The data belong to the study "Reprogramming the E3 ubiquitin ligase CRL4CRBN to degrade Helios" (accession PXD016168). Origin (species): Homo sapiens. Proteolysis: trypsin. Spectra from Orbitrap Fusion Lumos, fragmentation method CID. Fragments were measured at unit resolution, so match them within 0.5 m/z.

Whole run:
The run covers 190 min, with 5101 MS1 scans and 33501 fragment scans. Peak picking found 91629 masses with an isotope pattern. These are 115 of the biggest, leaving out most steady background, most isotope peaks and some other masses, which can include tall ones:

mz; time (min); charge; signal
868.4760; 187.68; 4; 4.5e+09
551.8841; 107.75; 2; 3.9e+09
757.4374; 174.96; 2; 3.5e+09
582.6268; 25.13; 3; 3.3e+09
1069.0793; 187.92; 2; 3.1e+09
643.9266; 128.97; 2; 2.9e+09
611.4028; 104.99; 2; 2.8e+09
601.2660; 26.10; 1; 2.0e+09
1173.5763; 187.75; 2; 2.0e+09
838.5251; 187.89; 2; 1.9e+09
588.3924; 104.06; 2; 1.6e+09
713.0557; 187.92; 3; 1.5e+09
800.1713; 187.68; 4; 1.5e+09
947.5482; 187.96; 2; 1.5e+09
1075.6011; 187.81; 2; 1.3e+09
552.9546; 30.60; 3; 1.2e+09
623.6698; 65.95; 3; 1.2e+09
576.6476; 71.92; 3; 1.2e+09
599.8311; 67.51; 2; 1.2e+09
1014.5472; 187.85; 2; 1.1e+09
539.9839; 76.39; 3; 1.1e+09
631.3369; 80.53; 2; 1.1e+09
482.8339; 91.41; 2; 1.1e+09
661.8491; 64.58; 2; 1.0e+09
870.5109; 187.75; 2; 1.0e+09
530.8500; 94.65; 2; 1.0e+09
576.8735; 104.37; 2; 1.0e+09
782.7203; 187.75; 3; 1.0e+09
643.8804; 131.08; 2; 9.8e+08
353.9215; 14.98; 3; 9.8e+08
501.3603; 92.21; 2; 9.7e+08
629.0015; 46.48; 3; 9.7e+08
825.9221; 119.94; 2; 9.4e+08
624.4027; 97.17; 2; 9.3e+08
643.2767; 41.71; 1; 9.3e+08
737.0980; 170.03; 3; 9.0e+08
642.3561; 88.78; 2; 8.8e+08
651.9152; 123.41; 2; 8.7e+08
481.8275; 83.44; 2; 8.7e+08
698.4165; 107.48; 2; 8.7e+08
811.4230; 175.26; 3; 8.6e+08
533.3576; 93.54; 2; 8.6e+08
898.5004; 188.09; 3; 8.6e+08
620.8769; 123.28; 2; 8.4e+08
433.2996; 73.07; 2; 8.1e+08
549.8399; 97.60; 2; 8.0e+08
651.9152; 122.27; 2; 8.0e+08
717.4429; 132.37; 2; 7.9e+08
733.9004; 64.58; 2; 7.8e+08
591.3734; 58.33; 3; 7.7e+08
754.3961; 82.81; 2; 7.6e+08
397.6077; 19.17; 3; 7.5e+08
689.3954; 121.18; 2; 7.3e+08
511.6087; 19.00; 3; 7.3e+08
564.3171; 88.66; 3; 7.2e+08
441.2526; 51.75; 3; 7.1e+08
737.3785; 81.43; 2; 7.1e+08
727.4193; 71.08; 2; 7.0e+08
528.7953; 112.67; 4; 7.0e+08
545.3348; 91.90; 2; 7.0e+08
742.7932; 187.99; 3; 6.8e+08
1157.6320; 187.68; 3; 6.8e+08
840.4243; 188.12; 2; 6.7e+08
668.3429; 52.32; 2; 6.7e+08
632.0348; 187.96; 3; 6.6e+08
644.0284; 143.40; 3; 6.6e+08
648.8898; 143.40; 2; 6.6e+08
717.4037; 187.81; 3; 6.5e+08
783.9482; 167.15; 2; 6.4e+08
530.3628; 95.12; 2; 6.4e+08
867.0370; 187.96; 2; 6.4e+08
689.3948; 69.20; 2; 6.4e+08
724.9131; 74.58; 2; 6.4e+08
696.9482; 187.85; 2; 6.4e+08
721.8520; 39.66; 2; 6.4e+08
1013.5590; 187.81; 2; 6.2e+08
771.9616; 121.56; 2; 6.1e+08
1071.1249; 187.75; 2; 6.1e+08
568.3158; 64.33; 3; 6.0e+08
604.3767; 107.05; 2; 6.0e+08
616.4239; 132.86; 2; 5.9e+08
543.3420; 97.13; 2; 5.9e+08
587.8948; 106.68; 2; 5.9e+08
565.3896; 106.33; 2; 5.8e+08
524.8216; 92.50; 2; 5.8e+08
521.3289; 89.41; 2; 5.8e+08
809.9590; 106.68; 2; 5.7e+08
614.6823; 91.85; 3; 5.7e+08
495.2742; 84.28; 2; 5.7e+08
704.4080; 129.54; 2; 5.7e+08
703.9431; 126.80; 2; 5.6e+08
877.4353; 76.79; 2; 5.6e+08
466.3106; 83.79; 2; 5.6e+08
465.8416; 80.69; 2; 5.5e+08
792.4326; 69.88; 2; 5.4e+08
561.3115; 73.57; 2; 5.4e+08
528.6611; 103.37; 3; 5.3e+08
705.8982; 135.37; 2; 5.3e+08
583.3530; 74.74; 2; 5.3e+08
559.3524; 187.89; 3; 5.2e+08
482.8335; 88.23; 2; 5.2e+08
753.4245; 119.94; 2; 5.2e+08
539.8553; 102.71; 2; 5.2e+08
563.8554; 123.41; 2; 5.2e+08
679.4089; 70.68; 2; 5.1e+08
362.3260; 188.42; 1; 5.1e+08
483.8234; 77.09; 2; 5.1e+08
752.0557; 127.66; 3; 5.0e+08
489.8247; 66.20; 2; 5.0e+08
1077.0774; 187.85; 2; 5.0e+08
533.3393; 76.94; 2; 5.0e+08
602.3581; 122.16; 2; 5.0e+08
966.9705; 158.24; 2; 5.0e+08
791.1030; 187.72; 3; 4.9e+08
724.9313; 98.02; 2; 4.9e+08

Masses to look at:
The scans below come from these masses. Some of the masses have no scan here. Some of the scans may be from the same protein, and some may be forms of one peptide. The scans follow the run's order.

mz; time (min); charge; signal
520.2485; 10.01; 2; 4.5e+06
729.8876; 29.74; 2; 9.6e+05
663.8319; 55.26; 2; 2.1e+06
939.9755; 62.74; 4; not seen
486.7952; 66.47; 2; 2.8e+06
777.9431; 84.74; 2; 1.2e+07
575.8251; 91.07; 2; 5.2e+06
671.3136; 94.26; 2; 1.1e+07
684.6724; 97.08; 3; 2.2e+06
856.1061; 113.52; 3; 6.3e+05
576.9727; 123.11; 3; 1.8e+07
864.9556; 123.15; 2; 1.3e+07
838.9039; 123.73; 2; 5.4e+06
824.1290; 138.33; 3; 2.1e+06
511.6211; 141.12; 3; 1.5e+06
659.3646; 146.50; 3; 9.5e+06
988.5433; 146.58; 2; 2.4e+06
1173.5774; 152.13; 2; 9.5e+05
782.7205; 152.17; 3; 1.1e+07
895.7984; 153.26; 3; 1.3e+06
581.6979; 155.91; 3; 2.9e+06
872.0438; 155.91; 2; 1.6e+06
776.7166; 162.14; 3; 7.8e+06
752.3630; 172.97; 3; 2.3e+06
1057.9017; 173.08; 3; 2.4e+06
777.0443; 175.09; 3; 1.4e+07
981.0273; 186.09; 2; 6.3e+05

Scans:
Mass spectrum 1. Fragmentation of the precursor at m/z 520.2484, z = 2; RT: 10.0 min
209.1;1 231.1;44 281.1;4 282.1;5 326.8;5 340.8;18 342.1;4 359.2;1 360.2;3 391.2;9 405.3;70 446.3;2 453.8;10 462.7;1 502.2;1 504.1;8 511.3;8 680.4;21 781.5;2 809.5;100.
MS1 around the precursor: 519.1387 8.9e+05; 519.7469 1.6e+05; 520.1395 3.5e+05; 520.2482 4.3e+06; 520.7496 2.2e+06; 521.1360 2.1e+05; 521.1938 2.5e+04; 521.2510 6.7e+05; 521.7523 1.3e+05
Interpreted peaks: 231.1: y2; 360.2: y3; 359.2: b1; 446.3: b2; 680.4: b4; 340.8: b4^2; 809.5: b5; 405.3: b5^2; 453.8: b6^2; 342.1: y3-18; 511.3: p-18^2
Proposed peptides: {"(tmt)-ESPHEPD": "99%"}

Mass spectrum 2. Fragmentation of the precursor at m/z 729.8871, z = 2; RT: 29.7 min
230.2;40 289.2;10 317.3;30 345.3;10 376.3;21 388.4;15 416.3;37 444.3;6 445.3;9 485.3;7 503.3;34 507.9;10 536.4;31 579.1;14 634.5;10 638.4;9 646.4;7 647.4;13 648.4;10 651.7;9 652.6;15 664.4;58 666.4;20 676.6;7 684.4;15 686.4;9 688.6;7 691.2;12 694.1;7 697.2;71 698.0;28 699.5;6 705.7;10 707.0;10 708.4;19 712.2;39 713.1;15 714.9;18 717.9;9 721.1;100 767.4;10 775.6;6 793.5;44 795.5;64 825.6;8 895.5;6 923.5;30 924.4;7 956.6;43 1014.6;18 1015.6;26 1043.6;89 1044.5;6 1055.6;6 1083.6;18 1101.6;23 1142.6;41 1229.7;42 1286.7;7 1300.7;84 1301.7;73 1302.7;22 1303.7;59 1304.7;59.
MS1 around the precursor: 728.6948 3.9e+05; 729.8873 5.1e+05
Interpreted peaks: 376.3: y1; 536.4: y2; 664.4: y3; 793.5: y4; 956.6: y5; 1043.6: y6; 1142.6: y7; 317.3: b1; 416.3: b2; 503.3: b3; 666.4: b4; 795.5: b5; 923.5: b6; 1083.6: b7; 646.4: y3-18; 647.4: y3-17; 775.6: y4-18; 485.3: b3-18; 289.2: a1; 638.4: a4; 895.5: a6; 1055.6: a7; 388.4: a2 or y4-18^2; 721.1: p-18^2; 924.4: b6 13C; 1044.5: y6 13C
Proposed peptides: {"(tmt)-SVSYEQC(cam)K(tmt)": "99%"}

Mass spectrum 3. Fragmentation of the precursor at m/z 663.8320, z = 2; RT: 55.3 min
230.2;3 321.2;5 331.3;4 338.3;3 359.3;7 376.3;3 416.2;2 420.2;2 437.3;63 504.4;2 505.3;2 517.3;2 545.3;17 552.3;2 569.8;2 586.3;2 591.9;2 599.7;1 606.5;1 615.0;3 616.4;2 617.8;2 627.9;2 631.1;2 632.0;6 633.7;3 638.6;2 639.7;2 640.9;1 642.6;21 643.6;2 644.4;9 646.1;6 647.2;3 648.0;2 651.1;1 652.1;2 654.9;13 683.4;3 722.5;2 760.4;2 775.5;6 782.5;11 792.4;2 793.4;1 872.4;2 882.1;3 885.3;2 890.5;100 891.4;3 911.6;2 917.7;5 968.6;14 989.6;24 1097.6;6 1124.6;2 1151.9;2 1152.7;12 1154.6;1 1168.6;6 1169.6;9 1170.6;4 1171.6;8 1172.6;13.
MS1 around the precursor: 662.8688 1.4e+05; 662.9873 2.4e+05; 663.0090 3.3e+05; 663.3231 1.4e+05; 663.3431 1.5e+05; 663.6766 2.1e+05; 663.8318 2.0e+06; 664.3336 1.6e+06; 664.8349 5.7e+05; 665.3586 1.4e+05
Interpreted peaks: 338.3: y2; 437.3: y3; 552.3: y4; 683.4: y5; 782.5: y6; 968.6: y8; 359.3: b1; 545.3: b3; 644.4: b4; 775.5: b5; 890.5: b6; 989.6: b7; 1152.7: b8; 321.2: y2-17; 420.2: y3-17; 331.3: a1; 517.3: a3; 654.9: p-18^2; 891.4: b6 13C
Proposed peptides: {"(tmt)-EGEVMDVYR": "99%"}

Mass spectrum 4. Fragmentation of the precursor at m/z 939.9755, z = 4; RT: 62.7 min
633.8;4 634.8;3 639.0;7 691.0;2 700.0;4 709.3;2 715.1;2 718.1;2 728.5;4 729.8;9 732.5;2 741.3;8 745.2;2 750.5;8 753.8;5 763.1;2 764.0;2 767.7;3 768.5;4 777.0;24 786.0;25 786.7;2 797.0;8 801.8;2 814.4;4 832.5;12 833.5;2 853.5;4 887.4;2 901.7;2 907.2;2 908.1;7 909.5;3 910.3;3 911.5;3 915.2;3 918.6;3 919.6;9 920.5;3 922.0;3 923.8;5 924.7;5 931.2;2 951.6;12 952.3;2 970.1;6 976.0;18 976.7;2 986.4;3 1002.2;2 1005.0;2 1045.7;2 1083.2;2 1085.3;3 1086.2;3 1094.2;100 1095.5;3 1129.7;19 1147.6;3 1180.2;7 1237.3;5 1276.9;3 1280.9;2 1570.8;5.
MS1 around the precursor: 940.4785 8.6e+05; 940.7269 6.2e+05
Interpreted peaks: 919.6: y6; 1276.9: y7; 639.0: y7^2; 797.0: y11^2; 951.6: y14^2; 1045.7: y16^2; 1094.2: y17^2; 729.8: y17^3; 1129.7: y18^2; 1180.2: y19^2; 1237.3: y20^2; 976.0: y26^3; 832.5: b6; 986.4: b8; 700.0: b13^2; 750.5: b14^2; 1570.8: b15; 786.0: b15^2; 814.4: b6-18; 777.0: b15-18^2; 833.5: b6 13C; 920.5: y6 13C
Proposed peptides: {"(tmt)-SHM(ox)SGSPGPGGSNTAPSTPVIGGSDK(tmt)PGMEEK(tmt)": "99%"}

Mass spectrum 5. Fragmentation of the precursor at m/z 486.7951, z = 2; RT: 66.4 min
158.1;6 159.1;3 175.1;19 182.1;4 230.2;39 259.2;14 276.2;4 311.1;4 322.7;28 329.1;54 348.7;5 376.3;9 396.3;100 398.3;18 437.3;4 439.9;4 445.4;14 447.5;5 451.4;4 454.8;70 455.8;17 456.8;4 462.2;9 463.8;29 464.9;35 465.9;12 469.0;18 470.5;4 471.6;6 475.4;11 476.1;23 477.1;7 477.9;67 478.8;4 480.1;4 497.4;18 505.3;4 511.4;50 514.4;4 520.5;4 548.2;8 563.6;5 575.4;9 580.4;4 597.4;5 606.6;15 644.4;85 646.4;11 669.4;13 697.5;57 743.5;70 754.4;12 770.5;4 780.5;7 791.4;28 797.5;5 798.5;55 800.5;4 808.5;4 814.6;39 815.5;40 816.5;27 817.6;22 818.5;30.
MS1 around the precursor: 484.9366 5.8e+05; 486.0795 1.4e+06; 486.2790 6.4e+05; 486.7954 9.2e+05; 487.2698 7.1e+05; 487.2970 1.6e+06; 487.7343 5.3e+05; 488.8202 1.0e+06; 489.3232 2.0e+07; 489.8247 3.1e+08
Interpreted peaks: 175.1: y1; 329.1: y3; 575.4: y5; 398.3: b2; 497.4: b3; 644.4: b4; 798.5: b6; 158.1: y1-17; 311.1: y3-18; 780.5: b6-18; 770.5: a6; 477.9: p-18^2
Proposed peptides: {"(tmt)-APVFPGR": "25%", "something else": "75%"}

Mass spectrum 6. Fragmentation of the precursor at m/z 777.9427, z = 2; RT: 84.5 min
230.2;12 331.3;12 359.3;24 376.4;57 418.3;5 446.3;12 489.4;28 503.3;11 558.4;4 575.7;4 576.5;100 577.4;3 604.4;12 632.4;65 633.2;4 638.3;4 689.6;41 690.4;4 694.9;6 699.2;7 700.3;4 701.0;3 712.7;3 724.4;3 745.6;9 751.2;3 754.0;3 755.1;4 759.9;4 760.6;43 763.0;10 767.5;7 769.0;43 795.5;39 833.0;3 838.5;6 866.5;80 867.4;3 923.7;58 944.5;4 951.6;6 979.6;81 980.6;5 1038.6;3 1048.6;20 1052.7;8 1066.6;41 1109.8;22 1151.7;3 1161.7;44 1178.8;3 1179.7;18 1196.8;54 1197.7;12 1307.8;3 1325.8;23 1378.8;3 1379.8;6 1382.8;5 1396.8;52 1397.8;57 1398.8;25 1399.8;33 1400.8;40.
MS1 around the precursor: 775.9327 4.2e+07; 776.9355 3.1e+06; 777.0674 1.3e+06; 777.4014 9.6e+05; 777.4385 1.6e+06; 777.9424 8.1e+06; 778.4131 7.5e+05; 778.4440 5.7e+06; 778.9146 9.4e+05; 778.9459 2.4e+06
Interpreted peaks: 376.4: y1; 489.4: y2; 576.5: y3; 689.6: y4; 760.6: y5; 923.7: y6; 1052.7: y7; 1109.8: y8; 1196.8: y9; 359.3: b1; 446.3: b2; 503.3: b3; 632.4: b4; 795.5: b5; 866.5: b6; 979.6: b7; 1066.6: b8; 1179.7: b9; 558.4: y3-18; 1178.8: y9-18; 1048.6: b8-18; 1161.7: b9-18; 331.3: a1; 418.3: a2; 604.4: a4; 767.5: a5; 838.5: a6; 951.6: a7; 1038.6: a8; 1151.7: a9; 769.0: p-18^2; 577.4: y3 13C; 633.2: b4 13C; 690.4: y4 13C; 867.4: b6 13C; 980.6: b7 13C; 1197.7: y9 13C
Proposed peptides: {"(tmt)-ESGEYAISIK(tmt)": "99%"}

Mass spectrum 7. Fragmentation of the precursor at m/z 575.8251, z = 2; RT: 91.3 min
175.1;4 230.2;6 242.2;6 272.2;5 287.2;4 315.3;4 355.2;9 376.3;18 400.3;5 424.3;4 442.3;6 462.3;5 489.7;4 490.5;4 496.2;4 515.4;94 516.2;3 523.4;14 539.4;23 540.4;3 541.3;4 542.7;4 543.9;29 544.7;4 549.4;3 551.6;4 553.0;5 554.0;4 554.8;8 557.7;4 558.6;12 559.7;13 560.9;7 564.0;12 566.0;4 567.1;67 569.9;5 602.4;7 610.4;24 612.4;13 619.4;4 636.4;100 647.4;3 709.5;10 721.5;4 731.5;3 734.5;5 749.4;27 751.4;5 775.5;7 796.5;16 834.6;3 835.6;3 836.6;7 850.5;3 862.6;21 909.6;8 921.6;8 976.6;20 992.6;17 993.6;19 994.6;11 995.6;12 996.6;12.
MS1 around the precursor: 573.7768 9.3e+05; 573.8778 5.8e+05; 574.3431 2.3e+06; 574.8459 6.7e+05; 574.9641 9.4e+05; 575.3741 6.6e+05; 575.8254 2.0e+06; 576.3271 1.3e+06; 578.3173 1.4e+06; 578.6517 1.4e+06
Interpreted peaks: 175.1: y1; 549.4: y4; 636.4: y5; 751.4: y6; 376.3: y6^2; 287.2: b1; 400.3: b2; 515.4: b3; 602.4: b4; 749.4: b5; 862.6: b6; 976.6: b7; 272.2: y2-17; 619.4: y5-17; 731.5: b5-18; 721.5: a5; 834.6: a6; 567.1: p-18^2; 516.2: b3 13C
Proposed peptides: {"(tmt)-GLDSFLNR": "99%"}

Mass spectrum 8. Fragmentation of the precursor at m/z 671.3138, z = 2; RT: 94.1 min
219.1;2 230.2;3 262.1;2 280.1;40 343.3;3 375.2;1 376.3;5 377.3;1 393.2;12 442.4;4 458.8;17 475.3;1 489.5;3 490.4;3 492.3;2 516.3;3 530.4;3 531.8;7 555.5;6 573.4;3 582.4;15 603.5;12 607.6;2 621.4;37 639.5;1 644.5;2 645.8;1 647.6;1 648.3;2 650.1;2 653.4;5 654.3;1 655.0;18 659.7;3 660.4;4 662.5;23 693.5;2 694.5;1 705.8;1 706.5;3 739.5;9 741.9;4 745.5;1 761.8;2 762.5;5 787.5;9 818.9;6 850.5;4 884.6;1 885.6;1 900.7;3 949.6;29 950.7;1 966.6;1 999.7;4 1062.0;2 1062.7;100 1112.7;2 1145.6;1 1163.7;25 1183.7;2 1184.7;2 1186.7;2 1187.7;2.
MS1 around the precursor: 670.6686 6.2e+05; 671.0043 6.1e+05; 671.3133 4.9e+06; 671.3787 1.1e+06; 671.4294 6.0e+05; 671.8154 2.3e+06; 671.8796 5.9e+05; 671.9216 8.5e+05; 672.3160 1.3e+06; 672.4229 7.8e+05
Interpreted peaks: 280.1: y2; 393.2: y3; 621.4: b3; 949.6: b6; 1062.7: b7; 1163.7: b8; 603.5: b3-18; 662.5: p-18^2; 950.7: b6 13C
Proposed peptides: {"(tmt)-FDENDVITC(cam)": "99%"}

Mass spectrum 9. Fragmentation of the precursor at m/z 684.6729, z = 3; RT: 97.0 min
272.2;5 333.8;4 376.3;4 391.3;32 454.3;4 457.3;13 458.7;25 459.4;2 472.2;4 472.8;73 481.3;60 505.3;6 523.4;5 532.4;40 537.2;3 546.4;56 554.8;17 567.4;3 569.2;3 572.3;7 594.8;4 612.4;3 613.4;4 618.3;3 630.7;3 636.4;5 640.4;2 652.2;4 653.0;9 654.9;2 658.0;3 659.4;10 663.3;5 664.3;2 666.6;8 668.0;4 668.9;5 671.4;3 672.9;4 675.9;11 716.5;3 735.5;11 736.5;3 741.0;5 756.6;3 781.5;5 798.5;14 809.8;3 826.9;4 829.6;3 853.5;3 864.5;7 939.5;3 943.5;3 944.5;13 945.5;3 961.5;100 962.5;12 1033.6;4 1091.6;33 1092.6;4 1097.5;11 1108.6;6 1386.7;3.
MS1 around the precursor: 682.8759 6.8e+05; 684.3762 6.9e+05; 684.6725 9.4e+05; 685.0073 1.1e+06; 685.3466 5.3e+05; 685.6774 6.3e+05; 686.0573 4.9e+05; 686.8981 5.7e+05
Interpreted peaks: 457.3: y4; 572.3: y5; 735.5: y6; 864.5: y7; 961.5: y8; 481.3: y8^2; 1108.6: y9; 554.8: y9^2; 636.4: y10^2; 1386.7: y11; 454.3: b2; 567.4: b3; 666.6: b4; 333.8: b4^2; 781.5: b5; 391.3: b5^2; 944.5: b6; 472.8: b6^2; 1091.6: b7; 546.4: b7^2; 594.8: b8^2; 659.4: b9^2; 741.0: b10^2; 798.5: b11^2; 826.9: b12^2; 939.5: b14^2; 943.5: y8-18; 736.5: y6 13C; 945.5: b6 13C; 962.5: y8 13C; 1092.6: b7 13C
Proposed peptides: {"(tmt)-SHLVDYFPEYDGPQR": "99%"}

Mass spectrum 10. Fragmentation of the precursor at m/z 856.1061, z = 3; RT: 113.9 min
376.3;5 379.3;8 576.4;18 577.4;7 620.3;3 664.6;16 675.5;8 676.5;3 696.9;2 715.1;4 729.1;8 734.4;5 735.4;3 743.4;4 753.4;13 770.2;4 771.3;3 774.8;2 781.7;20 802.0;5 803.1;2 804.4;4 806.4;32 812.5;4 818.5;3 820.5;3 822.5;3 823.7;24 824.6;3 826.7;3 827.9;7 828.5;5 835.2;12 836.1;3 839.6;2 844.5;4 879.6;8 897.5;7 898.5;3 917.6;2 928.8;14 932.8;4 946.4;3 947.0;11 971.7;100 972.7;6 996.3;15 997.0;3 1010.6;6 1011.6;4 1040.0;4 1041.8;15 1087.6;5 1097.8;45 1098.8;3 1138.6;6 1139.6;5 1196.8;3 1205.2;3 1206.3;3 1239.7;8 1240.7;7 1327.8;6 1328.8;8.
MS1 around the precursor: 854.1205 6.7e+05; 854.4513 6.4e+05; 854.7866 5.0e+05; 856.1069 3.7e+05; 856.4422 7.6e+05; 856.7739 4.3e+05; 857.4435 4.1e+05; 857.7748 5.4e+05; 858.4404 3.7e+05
Interpreted peaks: 376.3: y1; 576.4: y3; 675.5: y4; 812.5: y5; 1327.8: y9; 664.6: y9^2; 715.1: y10^2; 835.2: y12^2; 734.4: b4; 897.5: b5; 1010.6: b6; 1138.6: b7; 1239.7: b8; 996.3: b14^2; 577.4: y3 13C; 676.5: y4 13C; 735.4: b4 13C; 898.5: b5 13C; 1011.6: b6 13C; 1240.7: b8 13C
Proposed peptides: {"(tmt)-NENFYIQTPEEC(cam)HVSLK(tmt)": "99%"}

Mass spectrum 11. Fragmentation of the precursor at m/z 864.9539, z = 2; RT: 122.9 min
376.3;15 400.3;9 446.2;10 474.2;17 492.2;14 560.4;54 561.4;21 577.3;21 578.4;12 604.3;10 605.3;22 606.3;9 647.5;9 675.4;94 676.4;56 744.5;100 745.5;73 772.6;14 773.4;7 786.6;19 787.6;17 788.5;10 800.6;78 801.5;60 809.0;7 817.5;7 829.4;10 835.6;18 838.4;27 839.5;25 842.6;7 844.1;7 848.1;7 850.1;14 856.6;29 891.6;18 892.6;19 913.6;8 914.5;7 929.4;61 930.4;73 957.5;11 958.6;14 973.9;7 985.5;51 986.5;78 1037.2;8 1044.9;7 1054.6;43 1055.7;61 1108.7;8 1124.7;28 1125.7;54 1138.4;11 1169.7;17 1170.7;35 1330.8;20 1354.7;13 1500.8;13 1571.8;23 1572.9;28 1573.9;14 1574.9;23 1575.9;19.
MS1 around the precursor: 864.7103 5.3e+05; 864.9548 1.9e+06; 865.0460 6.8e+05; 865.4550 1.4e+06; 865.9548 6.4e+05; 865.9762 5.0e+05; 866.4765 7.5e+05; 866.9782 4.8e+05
Interpreted peaks: 376.3: y1; 647.5: y4; 744.5: y5; 891.6: y6; 1054.6: y7; 400.3: b2; 675.4: b4; 838.4: b5; 985.5: b6; 957.5: a6; 446.2: y6^2 or y2-17; 560.4: y3 or b3; 1169.7: y8 or b8
Proposed peptides: {"(tmt)-GIC(cam)DYFPSPSK(tmt)": "99%"}

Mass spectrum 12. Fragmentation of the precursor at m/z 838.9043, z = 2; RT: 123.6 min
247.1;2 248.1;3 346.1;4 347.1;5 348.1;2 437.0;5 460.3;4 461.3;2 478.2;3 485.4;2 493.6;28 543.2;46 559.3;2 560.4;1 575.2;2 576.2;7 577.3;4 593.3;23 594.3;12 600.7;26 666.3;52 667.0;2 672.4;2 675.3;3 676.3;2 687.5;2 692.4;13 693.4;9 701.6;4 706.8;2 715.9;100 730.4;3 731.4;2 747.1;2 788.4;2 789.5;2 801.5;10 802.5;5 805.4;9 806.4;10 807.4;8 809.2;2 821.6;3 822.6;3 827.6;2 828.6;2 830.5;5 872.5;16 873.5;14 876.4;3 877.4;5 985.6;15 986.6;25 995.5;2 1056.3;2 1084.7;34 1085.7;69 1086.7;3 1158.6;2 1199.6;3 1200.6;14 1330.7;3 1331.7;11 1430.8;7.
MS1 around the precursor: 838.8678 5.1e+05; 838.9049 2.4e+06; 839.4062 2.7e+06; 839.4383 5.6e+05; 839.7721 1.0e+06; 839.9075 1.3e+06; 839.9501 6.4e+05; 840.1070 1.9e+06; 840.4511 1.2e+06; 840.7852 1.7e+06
Interpreted peaks: 248.1: y2; 347.1: y3; 478.2: y4; 593.3: y5; 692.4: y6; 805.4: y7; 876.4: y8; 730.4: b4; 801.5: b5; 872.5: b6; 985.6: b7; 1084.7: b8; 1199.6: b9; 1330.7: b10; 460.3: y4-18; 576.2: y5-17; 675.3: y6-17; 594.3: y5 13C; 731.4: b4 13C; 802.5: b5 13C
Proposed peptides: {"(tmt)-DQQEAALVDMVND": "99%"}

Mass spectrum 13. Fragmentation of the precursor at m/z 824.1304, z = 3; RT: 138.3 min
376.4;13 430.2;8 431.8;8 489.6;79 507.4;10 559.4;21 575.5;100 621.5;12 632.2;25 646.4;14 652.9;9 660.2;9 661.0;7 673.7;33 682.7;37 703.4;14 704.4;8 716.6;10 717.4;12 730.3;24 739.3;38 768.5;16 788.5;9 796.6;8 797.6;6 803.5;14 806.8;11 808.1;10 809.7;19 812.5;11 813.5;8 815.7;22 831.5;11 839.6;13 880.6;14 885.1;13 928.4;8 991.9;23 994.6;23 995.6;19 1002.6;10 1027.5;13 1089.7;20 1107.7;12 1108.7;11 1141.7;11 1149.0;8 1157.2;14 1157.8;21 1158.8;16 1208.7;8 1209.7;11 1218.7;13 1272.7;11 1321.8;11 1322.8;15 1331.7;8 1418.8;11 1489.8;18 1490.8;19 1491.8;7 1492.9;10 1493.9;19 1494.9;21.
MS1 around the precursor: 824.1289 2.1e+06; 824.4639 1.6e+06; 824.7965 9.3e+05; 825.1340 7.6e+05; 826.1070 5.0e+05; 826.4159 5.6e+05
Interpreted peaks: 703.4: y6; 831.5: y7; 994.6: y8; 1107.7: y9; 1208.7: y10; 1321.8: y11; 1493.9: y13; 431.8: b3^2; 489.6: b4^2; 575.5: b6^2; 632.2: b7^2; 682.7: b8^2; 739.3: b9^2; 928.4: b12^2; 1149.0: b16^2; 716.6: b2-18; 717.4: b2-17; 673.7: b8-18^2; 559.4: a1; 704.4: y6 13C; 995.6: y8 13C; 1494.9: y13 13C
Proposed peptides: {"(tmt)-K(tmt)FQDGDLTLYQSNTILR": "99%"}

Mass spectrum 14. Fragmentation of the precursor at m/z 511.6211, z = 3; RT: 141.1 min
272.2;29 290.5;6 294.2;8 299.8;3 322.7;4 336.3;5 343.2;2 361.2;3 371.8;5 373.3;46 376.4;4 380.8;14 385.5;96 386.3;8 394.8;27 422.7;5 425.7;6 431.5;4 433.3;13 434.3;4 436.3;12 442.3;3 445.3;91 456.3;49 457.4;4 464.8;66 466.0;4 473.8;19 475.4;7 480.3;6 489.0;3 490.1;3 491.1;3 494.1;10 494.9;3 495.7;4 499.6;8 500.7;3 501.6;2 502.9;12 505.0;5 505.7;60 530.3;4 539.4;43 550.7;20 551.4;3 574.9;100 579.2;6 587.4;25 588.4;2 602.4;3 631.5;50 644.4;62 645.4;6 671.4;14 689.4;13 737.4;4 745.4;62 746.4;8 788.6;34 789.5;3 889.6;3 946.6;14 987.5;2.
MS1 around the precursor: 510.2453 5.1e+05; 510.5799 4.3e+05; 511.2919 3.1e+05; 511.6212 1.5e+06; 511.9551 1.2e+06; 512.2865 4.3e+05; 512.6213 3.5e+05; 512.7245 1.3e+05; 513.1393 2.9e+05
Interpreted peaks: 272.2: y2; 385.5: y3; 456.3: y4; 587.4: y5; 294.2: y5^2; 644.4: y6; 322.7: y6^2; 745.4: y7; 373.3: y7^2; 343.2: b1; 442.3: b2; 602.4: b3; 689.4: b4; 788.6: b5; 394.8: b5^2; 889.6: b6; 445.3: b6^2; 946.6: b7; 473.8: b7^2; 539.4: b8^2; 574.9: b9^2; 631.5: b10^2; 671.4: b4-18; 436.3: b6-18^2; 464.8: b7-18^2; 505.7: p-18^3; 457.4: y4 13C; 588.4: y5 13C; 645.4: y6 13C; 746.4: y7 13C; 789.5: b5 13C
Proposed peptides: {"(tmt)-LVC(cam)SVTGMALPR": "99%"}

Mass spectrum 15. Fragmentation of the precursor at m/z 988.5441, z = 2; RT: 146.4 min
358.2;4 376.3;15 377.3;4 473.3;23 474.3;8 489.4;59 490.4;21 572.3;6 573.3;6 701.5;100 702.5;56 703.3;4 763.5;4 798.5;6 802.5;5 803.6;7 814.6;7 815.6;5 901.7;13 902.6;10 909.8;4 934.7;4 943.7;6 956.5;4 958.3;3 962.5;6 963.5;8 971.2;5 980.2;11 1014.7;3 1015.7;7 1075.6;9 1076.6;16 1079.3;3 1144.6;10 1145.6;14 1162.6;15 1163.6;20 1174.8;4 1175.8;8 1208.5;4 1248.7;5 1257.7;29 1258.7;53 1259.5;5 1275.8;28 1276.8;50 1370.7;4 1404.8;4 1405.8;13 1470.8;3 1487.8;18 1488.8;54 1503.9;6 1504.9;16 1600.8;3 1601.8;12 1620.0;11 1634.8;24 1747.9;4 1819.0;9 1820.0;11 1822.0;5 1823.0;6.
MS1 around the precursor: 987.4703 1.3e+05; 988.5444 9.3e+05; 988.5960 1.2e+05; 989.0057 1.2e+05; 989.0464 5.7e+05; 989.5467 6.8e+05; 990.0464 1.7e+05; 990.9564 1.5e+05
Interpreted peaks: 376.3: y1; 489.4: y2; 701.5: y4; 814.6: y5; 901.7: y6; 1014.7: y7; 1174.8: y8; 1275.8: y9; 1404.8: y10; 1503.9: y11; 473.3: b2; 572.3: b3; 802.5: b5; 962.5: b6; 1075.6: b7; 1162.6: b8; 1487.8: b11; 1600.8: b12; 1601.8: y12-17; 1144.6: b8-18; 1145.6: b8-17; 1257.7: b9-18; 1258.7: b9-17; 1470.8: b11-17; 377.3: y1 13C; 474.3: b2 13C; 490.4: y2 13C; 702.5: y4 13C; 1259.5: b9-17 13C
Proposed peptides: {"(tmt)-QDVETC(cam)LSIPDIK(tmt)": "99%"}

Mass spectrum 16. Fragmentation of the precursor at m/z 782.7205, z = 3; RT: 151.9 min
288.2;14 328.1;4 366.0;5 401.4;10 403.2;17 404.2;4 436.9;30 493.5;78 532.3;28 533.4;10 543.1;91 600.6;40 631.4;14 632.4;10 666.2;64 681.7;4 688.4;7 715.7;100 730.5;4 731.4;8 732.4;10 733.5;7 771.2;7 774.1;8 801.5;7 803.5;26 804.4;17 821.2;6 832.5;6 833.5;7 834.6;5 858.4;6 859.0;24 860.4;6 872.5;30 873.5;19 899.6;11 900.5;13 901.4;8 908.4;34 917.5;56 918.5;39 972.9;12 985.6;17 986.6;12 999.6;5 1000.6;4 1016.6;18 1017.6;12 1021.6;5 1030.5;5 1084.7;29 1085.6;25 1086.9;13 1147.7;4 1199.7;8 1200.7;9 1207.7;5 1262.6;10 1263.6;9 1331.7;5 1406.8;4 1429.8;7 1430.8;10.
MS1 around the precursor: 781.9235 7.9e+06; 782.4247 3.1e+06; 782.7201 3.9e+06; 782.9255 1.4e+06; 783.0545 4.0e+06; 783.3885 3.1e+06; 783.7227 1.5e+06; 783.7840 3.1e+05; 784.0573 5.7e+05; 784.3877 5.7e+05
Against scan 12, the neutral mass is about 669.35 Da heavier. Recurring here: scan 12's b4, b5, b6, b7, b8 and b9. Moved by the same mass: that scan's y2 to 917.5 (y8 here), y3 to 1016.6 (y9 here), y4 to 1147.7 (y10 here), y5 to 1262.6 (y11 here).
Interpreted peaks: 288.2: y2; 403.2: y3; 532.3: y4; 631.4: y5; 688.4: y6; 803.5: y7; 917.5: y8; 1016.6: y9; 1147.7: y10; 1262.6: y11; 730.5: b4; 801.5: b5; 401.4: b5^2; 872.5: b6; 436.9: b6^2; 985.6: b7; 493.5: b7^2; 1084.7: b8; 543.1: b8^2; 1199.7: b9; 600.6: b9^2; 666.2: b10^2; 1429.8: b11; 715.7: b11^2; 858.4: b14^2; 908.4: b15^2; 972.9: b16^2; 1086.9: b18^2; 900.5: y8-17; 999.6: y9-17; 821.2: b13-18^2; 404.2: y3 13C; 533.4: y4 13C; 804.4: y7 13C; 901.4: y8-17 13C; 918.5: y8 13C; 986.6: b7 13C; 1000.6: y9-17 13C; 1017.6: y9 13C; 1085.6: b8 13C; 1263.6: y11 13C
Proposed peptides: {"(tmt)-DQQEAALVDMVNDGVEDLR": "99%"}

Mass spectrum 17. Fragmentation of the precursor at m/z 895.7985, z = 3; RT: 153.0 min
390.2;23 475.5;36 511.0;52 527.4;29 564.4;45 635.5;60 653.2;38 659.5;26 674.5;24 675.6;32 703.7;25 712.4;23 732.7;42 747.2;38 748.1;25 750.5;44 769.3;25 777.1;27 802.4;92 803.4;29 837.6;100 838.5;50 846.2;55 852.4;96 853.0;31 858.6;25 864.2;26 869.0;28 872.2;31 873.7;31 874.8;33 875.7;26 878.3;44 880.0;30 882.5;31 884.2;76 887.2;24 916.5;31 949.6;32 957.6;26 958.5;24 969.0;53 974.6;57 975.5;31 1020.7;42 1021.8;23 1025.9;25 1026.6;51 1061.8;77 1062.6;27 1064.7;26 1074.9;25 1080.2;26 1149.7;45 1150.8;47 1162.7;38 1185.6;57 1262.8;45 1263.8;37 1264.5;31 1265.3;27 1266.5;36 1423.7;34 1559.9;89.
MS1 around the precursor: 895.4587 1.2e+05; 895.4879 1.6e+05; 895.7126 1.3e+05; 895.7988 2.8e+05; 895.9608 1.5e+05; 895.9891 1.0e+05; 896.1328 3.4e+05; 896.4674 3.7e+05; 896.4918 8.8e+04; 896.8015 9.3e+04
Interpreted peaks: 564.4: y3; 635.5: y4; 750.5: y5; 837.6: y6; 974.6: y7; 1162.7: y9; 1423.7: y12; 712.4: y12^2; 769.3: y13^2; 869.0: y15^2; 1080.2: y18^2; 527.4: b3; 674.5: b4; 949.6: b6; 1020.7: b7; 1149.7: b8; 1262.8: b9; 675.6: b10^2; 969.0: b16^2; 1025.9: b17^2; 1061.8: b18^2; 957.6: y7-17; 475.5: y12^3 or b6^2; 838.5: y6 13C; 975.5: y7 13C; 1021.8: b7 13C; 1263.8: b9 13C
Proposed peptides: {"(tmt)-SPLFQFAEISSSTSHSDASTK(tmt)": "99%"}

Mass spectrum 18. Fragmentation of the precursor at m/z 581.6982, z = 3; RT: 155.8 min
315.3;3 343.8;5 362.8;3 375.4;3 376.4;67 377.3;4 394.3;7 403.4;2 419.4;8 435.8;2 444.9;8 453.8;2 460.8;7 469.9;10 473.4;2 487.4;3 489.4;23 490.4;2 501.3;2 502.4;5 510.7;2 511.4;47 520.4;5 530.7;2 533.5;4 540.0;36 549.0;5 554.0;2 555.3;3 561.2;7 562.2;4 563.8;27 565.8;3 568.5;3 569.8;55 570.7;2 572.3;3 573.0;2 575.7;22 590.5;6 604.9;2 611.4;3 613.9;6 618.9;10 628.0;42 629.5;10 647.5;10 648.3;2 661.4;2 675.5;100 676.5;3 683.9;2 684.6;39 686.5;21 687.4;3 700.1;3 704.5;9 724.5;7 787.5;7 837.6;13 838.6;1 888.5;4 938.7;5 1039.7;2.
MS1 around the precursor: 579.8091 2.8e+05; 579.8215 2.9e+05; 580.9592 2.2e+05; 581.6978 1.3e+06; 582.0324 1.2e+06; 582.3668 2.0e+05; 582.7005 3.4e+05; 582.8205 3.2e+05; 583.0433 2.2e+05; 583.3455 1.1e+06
Interpreted peaks: 376.4: y1; 489.4: y2; 590.5: y3; 647.5: y4; 704.5: y5; 403.4: y6^2; 611.4: b4; 724.5: b5; 837.6: b6; 419.4: b6^2; 938.7: b7; 469.9: b7^2; 1039.7: b8; 520.4: b8^2; 549.0: b9^2; 628.0: b11^2; 684.6: b12^2; 629.5: y4-18; 686.5: y5-18; 787.5: y6-18; 888.5: y7-18; 444.9: y7-18^2; 511.4: b8-18^2; 540.0: b9-18^2; 618.9: b11-18^2; 675.5: b12-18^2; 575.7: p-18^3; 377.3: y1 13C; 490.4: y2 13C; 648.3: y4 13C; 687.4: y5-18 13C; 838.6: b6 13C
Proposed peptides: {"(tmt)-PGNLLLTTGGTLK(tmt)": "99%"}

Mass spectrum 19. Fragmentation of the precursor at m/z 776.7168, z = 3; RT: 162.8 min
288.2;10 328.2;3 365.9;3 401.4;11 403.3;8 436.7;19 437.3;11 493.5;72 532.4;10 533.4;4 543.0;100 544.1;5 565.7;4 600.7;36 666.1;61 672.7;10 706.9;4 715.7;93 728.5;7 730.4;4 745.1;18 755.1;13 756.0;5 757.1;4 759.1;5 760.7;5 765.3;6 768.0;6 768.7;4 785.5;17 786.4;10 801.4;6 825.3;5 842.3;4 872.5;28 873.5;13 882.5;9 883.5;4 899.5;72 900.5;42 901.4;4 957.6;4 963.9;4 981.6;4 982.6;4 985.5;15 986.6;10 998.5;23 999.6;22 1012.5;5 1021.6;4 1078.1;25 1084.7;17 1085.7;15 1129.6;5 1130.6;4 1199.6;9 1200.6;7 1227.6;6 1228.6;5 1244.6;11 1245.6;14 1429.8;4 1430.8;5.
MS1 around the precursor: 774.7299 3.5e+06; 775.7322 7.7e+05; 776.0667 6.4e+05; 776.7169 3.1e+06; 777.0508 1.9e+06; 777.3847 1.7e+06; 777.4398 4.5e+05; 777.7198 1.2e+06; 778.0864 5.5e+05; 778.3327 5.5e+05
Compared with scan 16, this peptide measures about 18.01 Da lighter. Recurring here: scan 16's b9, b9^2, b10^2, b11, b11^2, y2, y3 and y4. Moved by the same mass: scan 16's y7 to 785.5, y8 to 899.5, y9 to 998.5, y10 to 1129.6, y11 to 1244.6.
Interpreted peaks: 288.2: y2; 403.3: y3; 532.4: y4; 785.5: y7; 899.5: y8; 998.5: y9; 1129.6: y10; 1244.6: y11; 672.7: y12^2; 730.4: b4; 801.4: b5; 401.4: b5^2; 872.5: b6; 985.5: b7; 493.5: b7^2; 1084.7: b8; 543.0: b8^2; 1199.6: b9; 600.7: b9^2; 666.1: b10^2; 1429.8: b11; 715.7: b11^2; 882.5: y8-17; 981.6: y9-17; 1227.6: y11-17; 957.6: a7; 533.4: y4 13C; 786.4: y7 13C; 873.5: b6 13C; 883.5: y8-17 13C; 900.5: y8 13C; 986.6: b7 13C; 1130.6: y10 13C; 1200.6: b9 13C; 1228.6: y11-17 13C
Proposed peptides: {"(tmt)-DQQEAALVDMVND(-h2o)GVEDLR": "80%", "something else": "20%"}

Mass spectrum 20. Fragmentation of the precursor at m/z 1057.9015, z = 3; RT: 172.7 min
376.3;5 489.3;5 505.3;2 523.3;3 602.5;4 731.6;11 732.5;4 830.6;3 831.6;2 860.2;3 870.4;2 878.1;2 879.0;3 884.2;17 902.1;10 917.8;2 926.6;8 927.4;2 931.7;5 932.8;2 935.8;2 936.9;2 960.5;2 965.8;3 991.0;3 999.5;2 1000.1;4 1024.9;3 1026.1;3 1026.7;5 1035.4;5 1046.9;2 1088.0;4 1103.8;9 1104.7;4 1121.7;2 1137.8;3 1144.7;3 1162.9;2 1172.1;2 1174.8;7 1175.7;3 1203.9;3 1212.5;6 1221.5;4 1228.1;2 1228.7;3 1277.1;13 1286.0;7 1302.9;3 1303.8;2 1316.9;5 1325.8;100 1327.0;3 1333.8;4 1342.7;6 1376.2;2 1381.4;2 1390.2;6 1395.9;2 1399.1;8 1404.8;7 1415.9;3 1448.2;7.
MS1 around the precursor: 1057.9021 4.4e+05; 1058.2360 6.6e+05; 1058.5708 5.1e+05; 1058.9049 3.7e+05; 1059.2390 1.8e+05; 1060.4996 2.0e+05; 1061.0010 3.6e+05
Interpreted peaks: 376.3: y1; 489.3: y2; 602.5: y3; 731.6: y4; 830.6: y5; 931.7: y6; 1103.8: y8; 1174.8: y9; 1302.9: y10; 1415.9: y11; 884.2: y23^3; 523.3: b5; 879.0: b17^2; 505.3: b5-18; 732.5: y4 13C; 831.6: y5 13C; 932.8: y6 13C; 1104.7: y8 13C; 1175.7: y9 13C; 1303.8: y10 13C
Proposed peptides: {"NYSGTPPPALHEGPPLQLQAGDTVELLK(tmt)": "99%"}

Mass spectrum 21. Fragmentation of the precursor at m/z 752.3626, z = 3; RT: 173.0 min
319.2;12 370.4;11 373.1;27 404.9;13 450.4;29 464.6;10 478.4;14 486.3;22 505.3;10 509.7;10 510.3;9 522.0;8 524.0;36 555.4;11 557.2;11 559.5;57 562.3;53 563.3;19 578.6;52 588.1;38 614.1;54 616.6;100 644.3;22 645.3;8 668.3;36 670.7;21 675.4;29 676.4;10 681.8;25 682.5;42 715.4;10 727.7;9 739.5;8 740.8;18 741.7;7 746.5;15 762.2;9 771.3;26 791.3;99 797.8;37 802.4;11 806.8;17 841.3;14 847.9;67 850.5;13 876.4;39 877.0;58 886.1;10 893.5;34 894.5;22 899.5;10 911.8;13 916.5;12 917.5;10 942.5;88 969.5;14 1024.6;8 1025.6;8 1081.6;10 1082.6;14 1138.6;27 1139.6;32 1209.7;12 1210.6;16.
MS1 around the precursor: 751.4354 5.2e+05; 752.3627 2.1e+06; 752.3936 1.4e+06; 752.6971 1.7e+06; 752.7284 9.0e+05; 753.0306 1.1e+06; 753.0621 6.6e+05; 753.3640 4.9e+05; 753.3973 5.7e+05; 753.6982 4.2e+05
Interpreted peaks: 319.2: y3; 505.3: y5; 562.3: y6; 675.4: y7; 893.5: y9; 1024.6: y10; 1081.6: y11; 1138.6: y12; 1209.7: y13; 555.4: b3; 668.3: b4; 739.5: b5; 370.4: b5^2; 899.5: b6; 450.4: b6^2; 524.0: b7^2; 559.5: b8^2; 588.1: b9^2; 616.6: b10^2; 681.8: b11^2; 791.3: b13^2; 847.9: b14^2; 876.4: b15^2; 911.8: b16^2; 563.3: y6 13C; 676.4: y7 13C; 894.5: y9 13C
Proposed peptides: {"(tmt)-MGHLAC(cam)FAGGMFALGADGSR": "99%"}

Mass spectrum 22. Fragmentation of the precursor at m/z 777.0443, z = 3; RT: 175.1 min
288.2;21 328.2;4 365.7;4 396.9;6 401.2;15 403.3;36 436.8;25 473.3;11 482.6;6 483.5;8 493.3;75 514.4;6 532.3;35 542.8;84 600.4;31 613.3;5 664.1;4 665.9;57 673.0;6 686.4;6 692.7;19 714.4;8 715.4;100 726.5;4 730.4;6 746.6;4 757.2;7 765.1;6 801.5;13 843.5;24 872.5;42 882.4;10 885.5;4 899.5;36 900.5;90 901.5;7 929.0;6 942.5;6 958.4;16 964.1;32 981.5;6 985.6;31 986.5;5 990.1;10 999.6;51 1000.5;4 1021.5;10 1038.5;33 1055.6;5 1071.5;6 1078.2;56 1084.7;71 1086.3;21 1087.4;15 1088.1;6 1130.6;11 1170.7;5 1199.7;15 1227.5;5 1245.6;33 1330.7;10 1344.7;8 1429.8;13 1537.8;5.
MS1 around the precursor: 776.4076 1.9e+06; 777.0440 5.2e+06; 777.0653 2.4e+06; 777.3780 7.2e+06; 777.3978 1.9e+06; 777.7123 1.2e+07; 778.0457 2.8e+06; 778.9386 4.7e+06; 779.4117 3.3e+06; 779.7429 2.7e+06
Against scan 16, the neutral mass is about 17.03 Da lighter. The peaks in common include that scan's b9, b9^2, b10^2, b11, b11^2, y2, y3 and y4. Shifted by that mass, divided by the ion's charge: scan 16's b15^2 to 899.5, b16^2 to 964.1, b18^2 to 1078.2, y8 to 900.5, y9 to 999.6.
Interpreted peaks: 288.2: y2; 403.3: y3; 532.3: y4; 900.5: y8; 999.6: y9; 1130.6: y10; 1245.6: y11; 1344.7: y12; 673.0: y12^2; 765.1: y14^2; 929.0: y17^2; 473.3: b2; 730.4: b4; 801.5: b5; 401.2: b5^2; 872.5: b6; 436.8: b6^2; 985.6: b7; 493.3: b7^2; 1084.7: b8; 542.8: b8^2; 1199.7: b9; 600.4: b9^2; 1330.7: b10; 665.9: b10^2; 1429.8: b11; 715.4: b11^2; 899.5: b15^2; 964.1: b16^2; 1021.5: b17^2; 1078.2: b18^2; 514.4: y4-18; 613.3: y5-18; 882.4: y8-18; 981.5: y9-18; 1227.5: y11-18; 901.5: y8 13C; 986.5: b7 13C; 1000.5: y9 13C
Proposed peptides: {"(tmt)-DQQEAALVDMVN(-nh3)DGVEDLR": "70%", "something else": "30%"}

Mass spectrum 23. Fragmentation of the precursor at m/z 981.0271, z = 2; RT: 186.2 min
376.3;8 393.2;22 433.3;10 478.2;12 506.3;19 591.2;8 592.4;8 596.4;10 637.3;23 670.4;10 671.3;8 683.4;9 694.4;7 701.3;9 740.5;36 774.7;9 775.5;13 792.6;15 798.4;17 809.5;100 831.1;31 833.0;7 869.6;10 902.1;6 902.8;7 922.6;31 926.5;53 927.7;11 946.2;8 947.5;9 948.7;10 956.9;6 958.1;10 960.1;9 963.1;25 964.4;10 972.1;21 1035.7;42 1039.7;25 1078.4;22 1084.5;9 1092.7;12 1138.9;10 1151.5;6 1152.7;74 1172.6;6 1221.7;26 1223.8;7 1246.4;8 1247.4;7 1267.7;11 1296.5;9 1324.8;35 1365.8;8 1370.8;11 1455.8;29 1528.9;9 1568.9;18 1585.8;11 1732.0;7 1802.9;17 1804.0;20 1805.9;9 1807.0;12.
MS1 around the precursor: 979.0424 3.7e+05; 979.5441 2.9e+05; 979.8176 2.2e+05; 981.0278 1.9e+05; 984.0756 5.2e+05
Interpreted peaks: 376.3: y1; 433.3: y2; 596.4: y3; 683.4: y4; 740.5: y5; 869.6: y6; 926.5: y7; 1039.7: y8; 1152.7: y9; 1267.7: y10; 1324.8: y11; 1455.8: y12; 1568.9: y13; 393.2: b1; 506.3: b2; 637.3: b3; 694.4: b4; 809.5: b5; 922.6: b6; 1035.7: b7; 1092.7: b8; 1221.7: b9; 1365.8: b11; 1528.9: b12; 1585.8: b13; 972.1: p-18^2; 927.7: y7 13C
Proposed peptides: {"(tmt)-YLMGDLLGEGSYGK(tmt)": "99%"}

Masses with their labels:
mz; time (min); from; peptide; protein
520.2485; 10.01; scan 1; (tmt)-ESPHEPD; PPP1R10
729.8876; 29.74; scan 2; (tmt)-SVSYEQC(cam)K(tmt); MPHOSPH9
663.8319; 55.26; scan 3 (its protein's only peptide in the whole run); (tmt)-EGEVMDVYR; IKZF3 (rests on one peptide)
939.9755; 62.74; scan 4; (tmt)-SHM(ox)SGSPGPGGSNTAPSTPVIGGSDK(tmt)PGMEEK(tmt); ESYT2
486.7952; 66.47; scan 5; (tmt)-APVFPGR (only a guess); HNRNPU, if the peptide is right
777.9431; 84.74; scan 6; (tmt)-ESGEYAISIK(tmt); VAV3
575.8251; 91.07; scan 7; (tmt)-GLDSFLNR; PPP1R10
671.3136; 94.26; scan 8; (tmt)-FDENDVITC(cam); HNRNPU
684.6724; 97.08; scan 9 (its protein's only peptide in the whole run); (tmt)-SHLVDYFPEYDGPQR; GNAQ (rests on one peptide)
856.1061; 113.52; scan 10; (tmt)-NENFYIQTPEEC(cam)HVSLK(tmt); MPHOSPH9
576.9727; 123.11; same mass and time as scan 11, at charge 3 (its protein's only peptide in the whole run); (tmt)-GIC(cam)DYFPSPSK(tmt); ANKLE2 (rests on one peptide)
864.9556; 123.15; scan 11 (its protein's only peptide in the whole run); (tmt)-GIC(cam)DYFPSPSK(tmt); ANKLE2 (rests on one peptide)
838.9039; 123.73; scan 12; (tmt)-DQQEAALVDMVND; GSTP1
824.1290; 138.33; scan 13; (tmt)-K(tmt)FQDGDLTLYQSNTILR; GSTP1
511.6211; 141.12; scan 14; (tmt)-LVC(cam)SVTGMALPR; RBPJ
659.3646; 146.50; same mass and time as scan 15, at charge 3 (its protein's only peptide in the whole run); (tmt)-QDVETC(cam)LSIPDIK(tmt); ARFRP1 (rests on one peptide)
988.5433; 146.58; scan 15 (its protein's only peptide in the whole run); (tmt)-QDVETC(cam)LSIPDIK(tmt); ARFRP1 (rests on one peptide)
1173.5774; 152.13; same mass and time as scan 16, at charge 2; (tmt)-DQQEAALVDMVNDGVEDLR; GSTP1
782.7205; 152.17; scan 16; (tmt)-DQQEAALVDMVNDGVEDLR; GSTP1
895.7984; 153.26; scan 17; (tmt)-SPLFQFAEISSSTSHSDASTK(tmt); BBX
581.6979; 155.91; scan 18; (tmt)-PGNLLLTTGGTLK(tmt); STK11
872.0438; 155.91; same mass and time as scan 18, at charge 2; (tmt)-PGNLLLTTGGTLK(tmt); STK11
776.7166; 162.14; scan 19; (tmt)-DQQEAALVDMVND(-h2o)GVEDLR (uncertain); GSTP1, if the peptide is right
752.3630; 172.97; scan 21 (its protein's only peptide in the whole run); (tmt)-MGHLAC(cam)FAGGMFALGADGSR; MAN1A2 (rests on one peptide)
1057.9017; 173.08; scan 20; NYSGTPPPALHEGPPLQLQAGDTVELLK(tmt); VAV3
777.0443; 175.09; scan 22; (tmt)-DQQEAALVDMVN(-nh3)DGVEDLR (uncertain); GSTP1, if the peptide is right
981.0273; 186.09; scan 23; (tmt)-YLMGDLLGEGSYGK(tmt); STK11

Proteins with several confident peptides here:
- Scans 1 and 7: 2 peptides of Serine/threonine-protein phosphatase 1 regulatory subunit 10 (PPP1R10, Q96QC0). These scans cover residues 14-21 and 502-508 of its 940 residues.
- Scans 2 and 10: 2 peptides of M-phase phosphoprotein 9 (MPHOSPH9, Q99550). These scans cover residues 245-261 and 1084-1091 of its 1183 residues.
- Scans 6 and 20: 2 peptides of Guanine nucleotide exchange factor VAV3 (VAV3, Q9UKW4). These scans cover residues 602-629 and 702-711 of its 847 residues.
- Scans 12, 13 and 16: 3 peptides of Glutathione S-transferase P (GSTP1, P09211). These scans cover residues 55-71 and 83-101 of its 210 residues. Scans 19 and 22 may belong here too.
- Scans 18 and 23: 2 peptides of Serine/threonine-protein kinase STK11 (STK11, Q15831). These scans cover residues 49-62 and 179-191 of its 433 residues.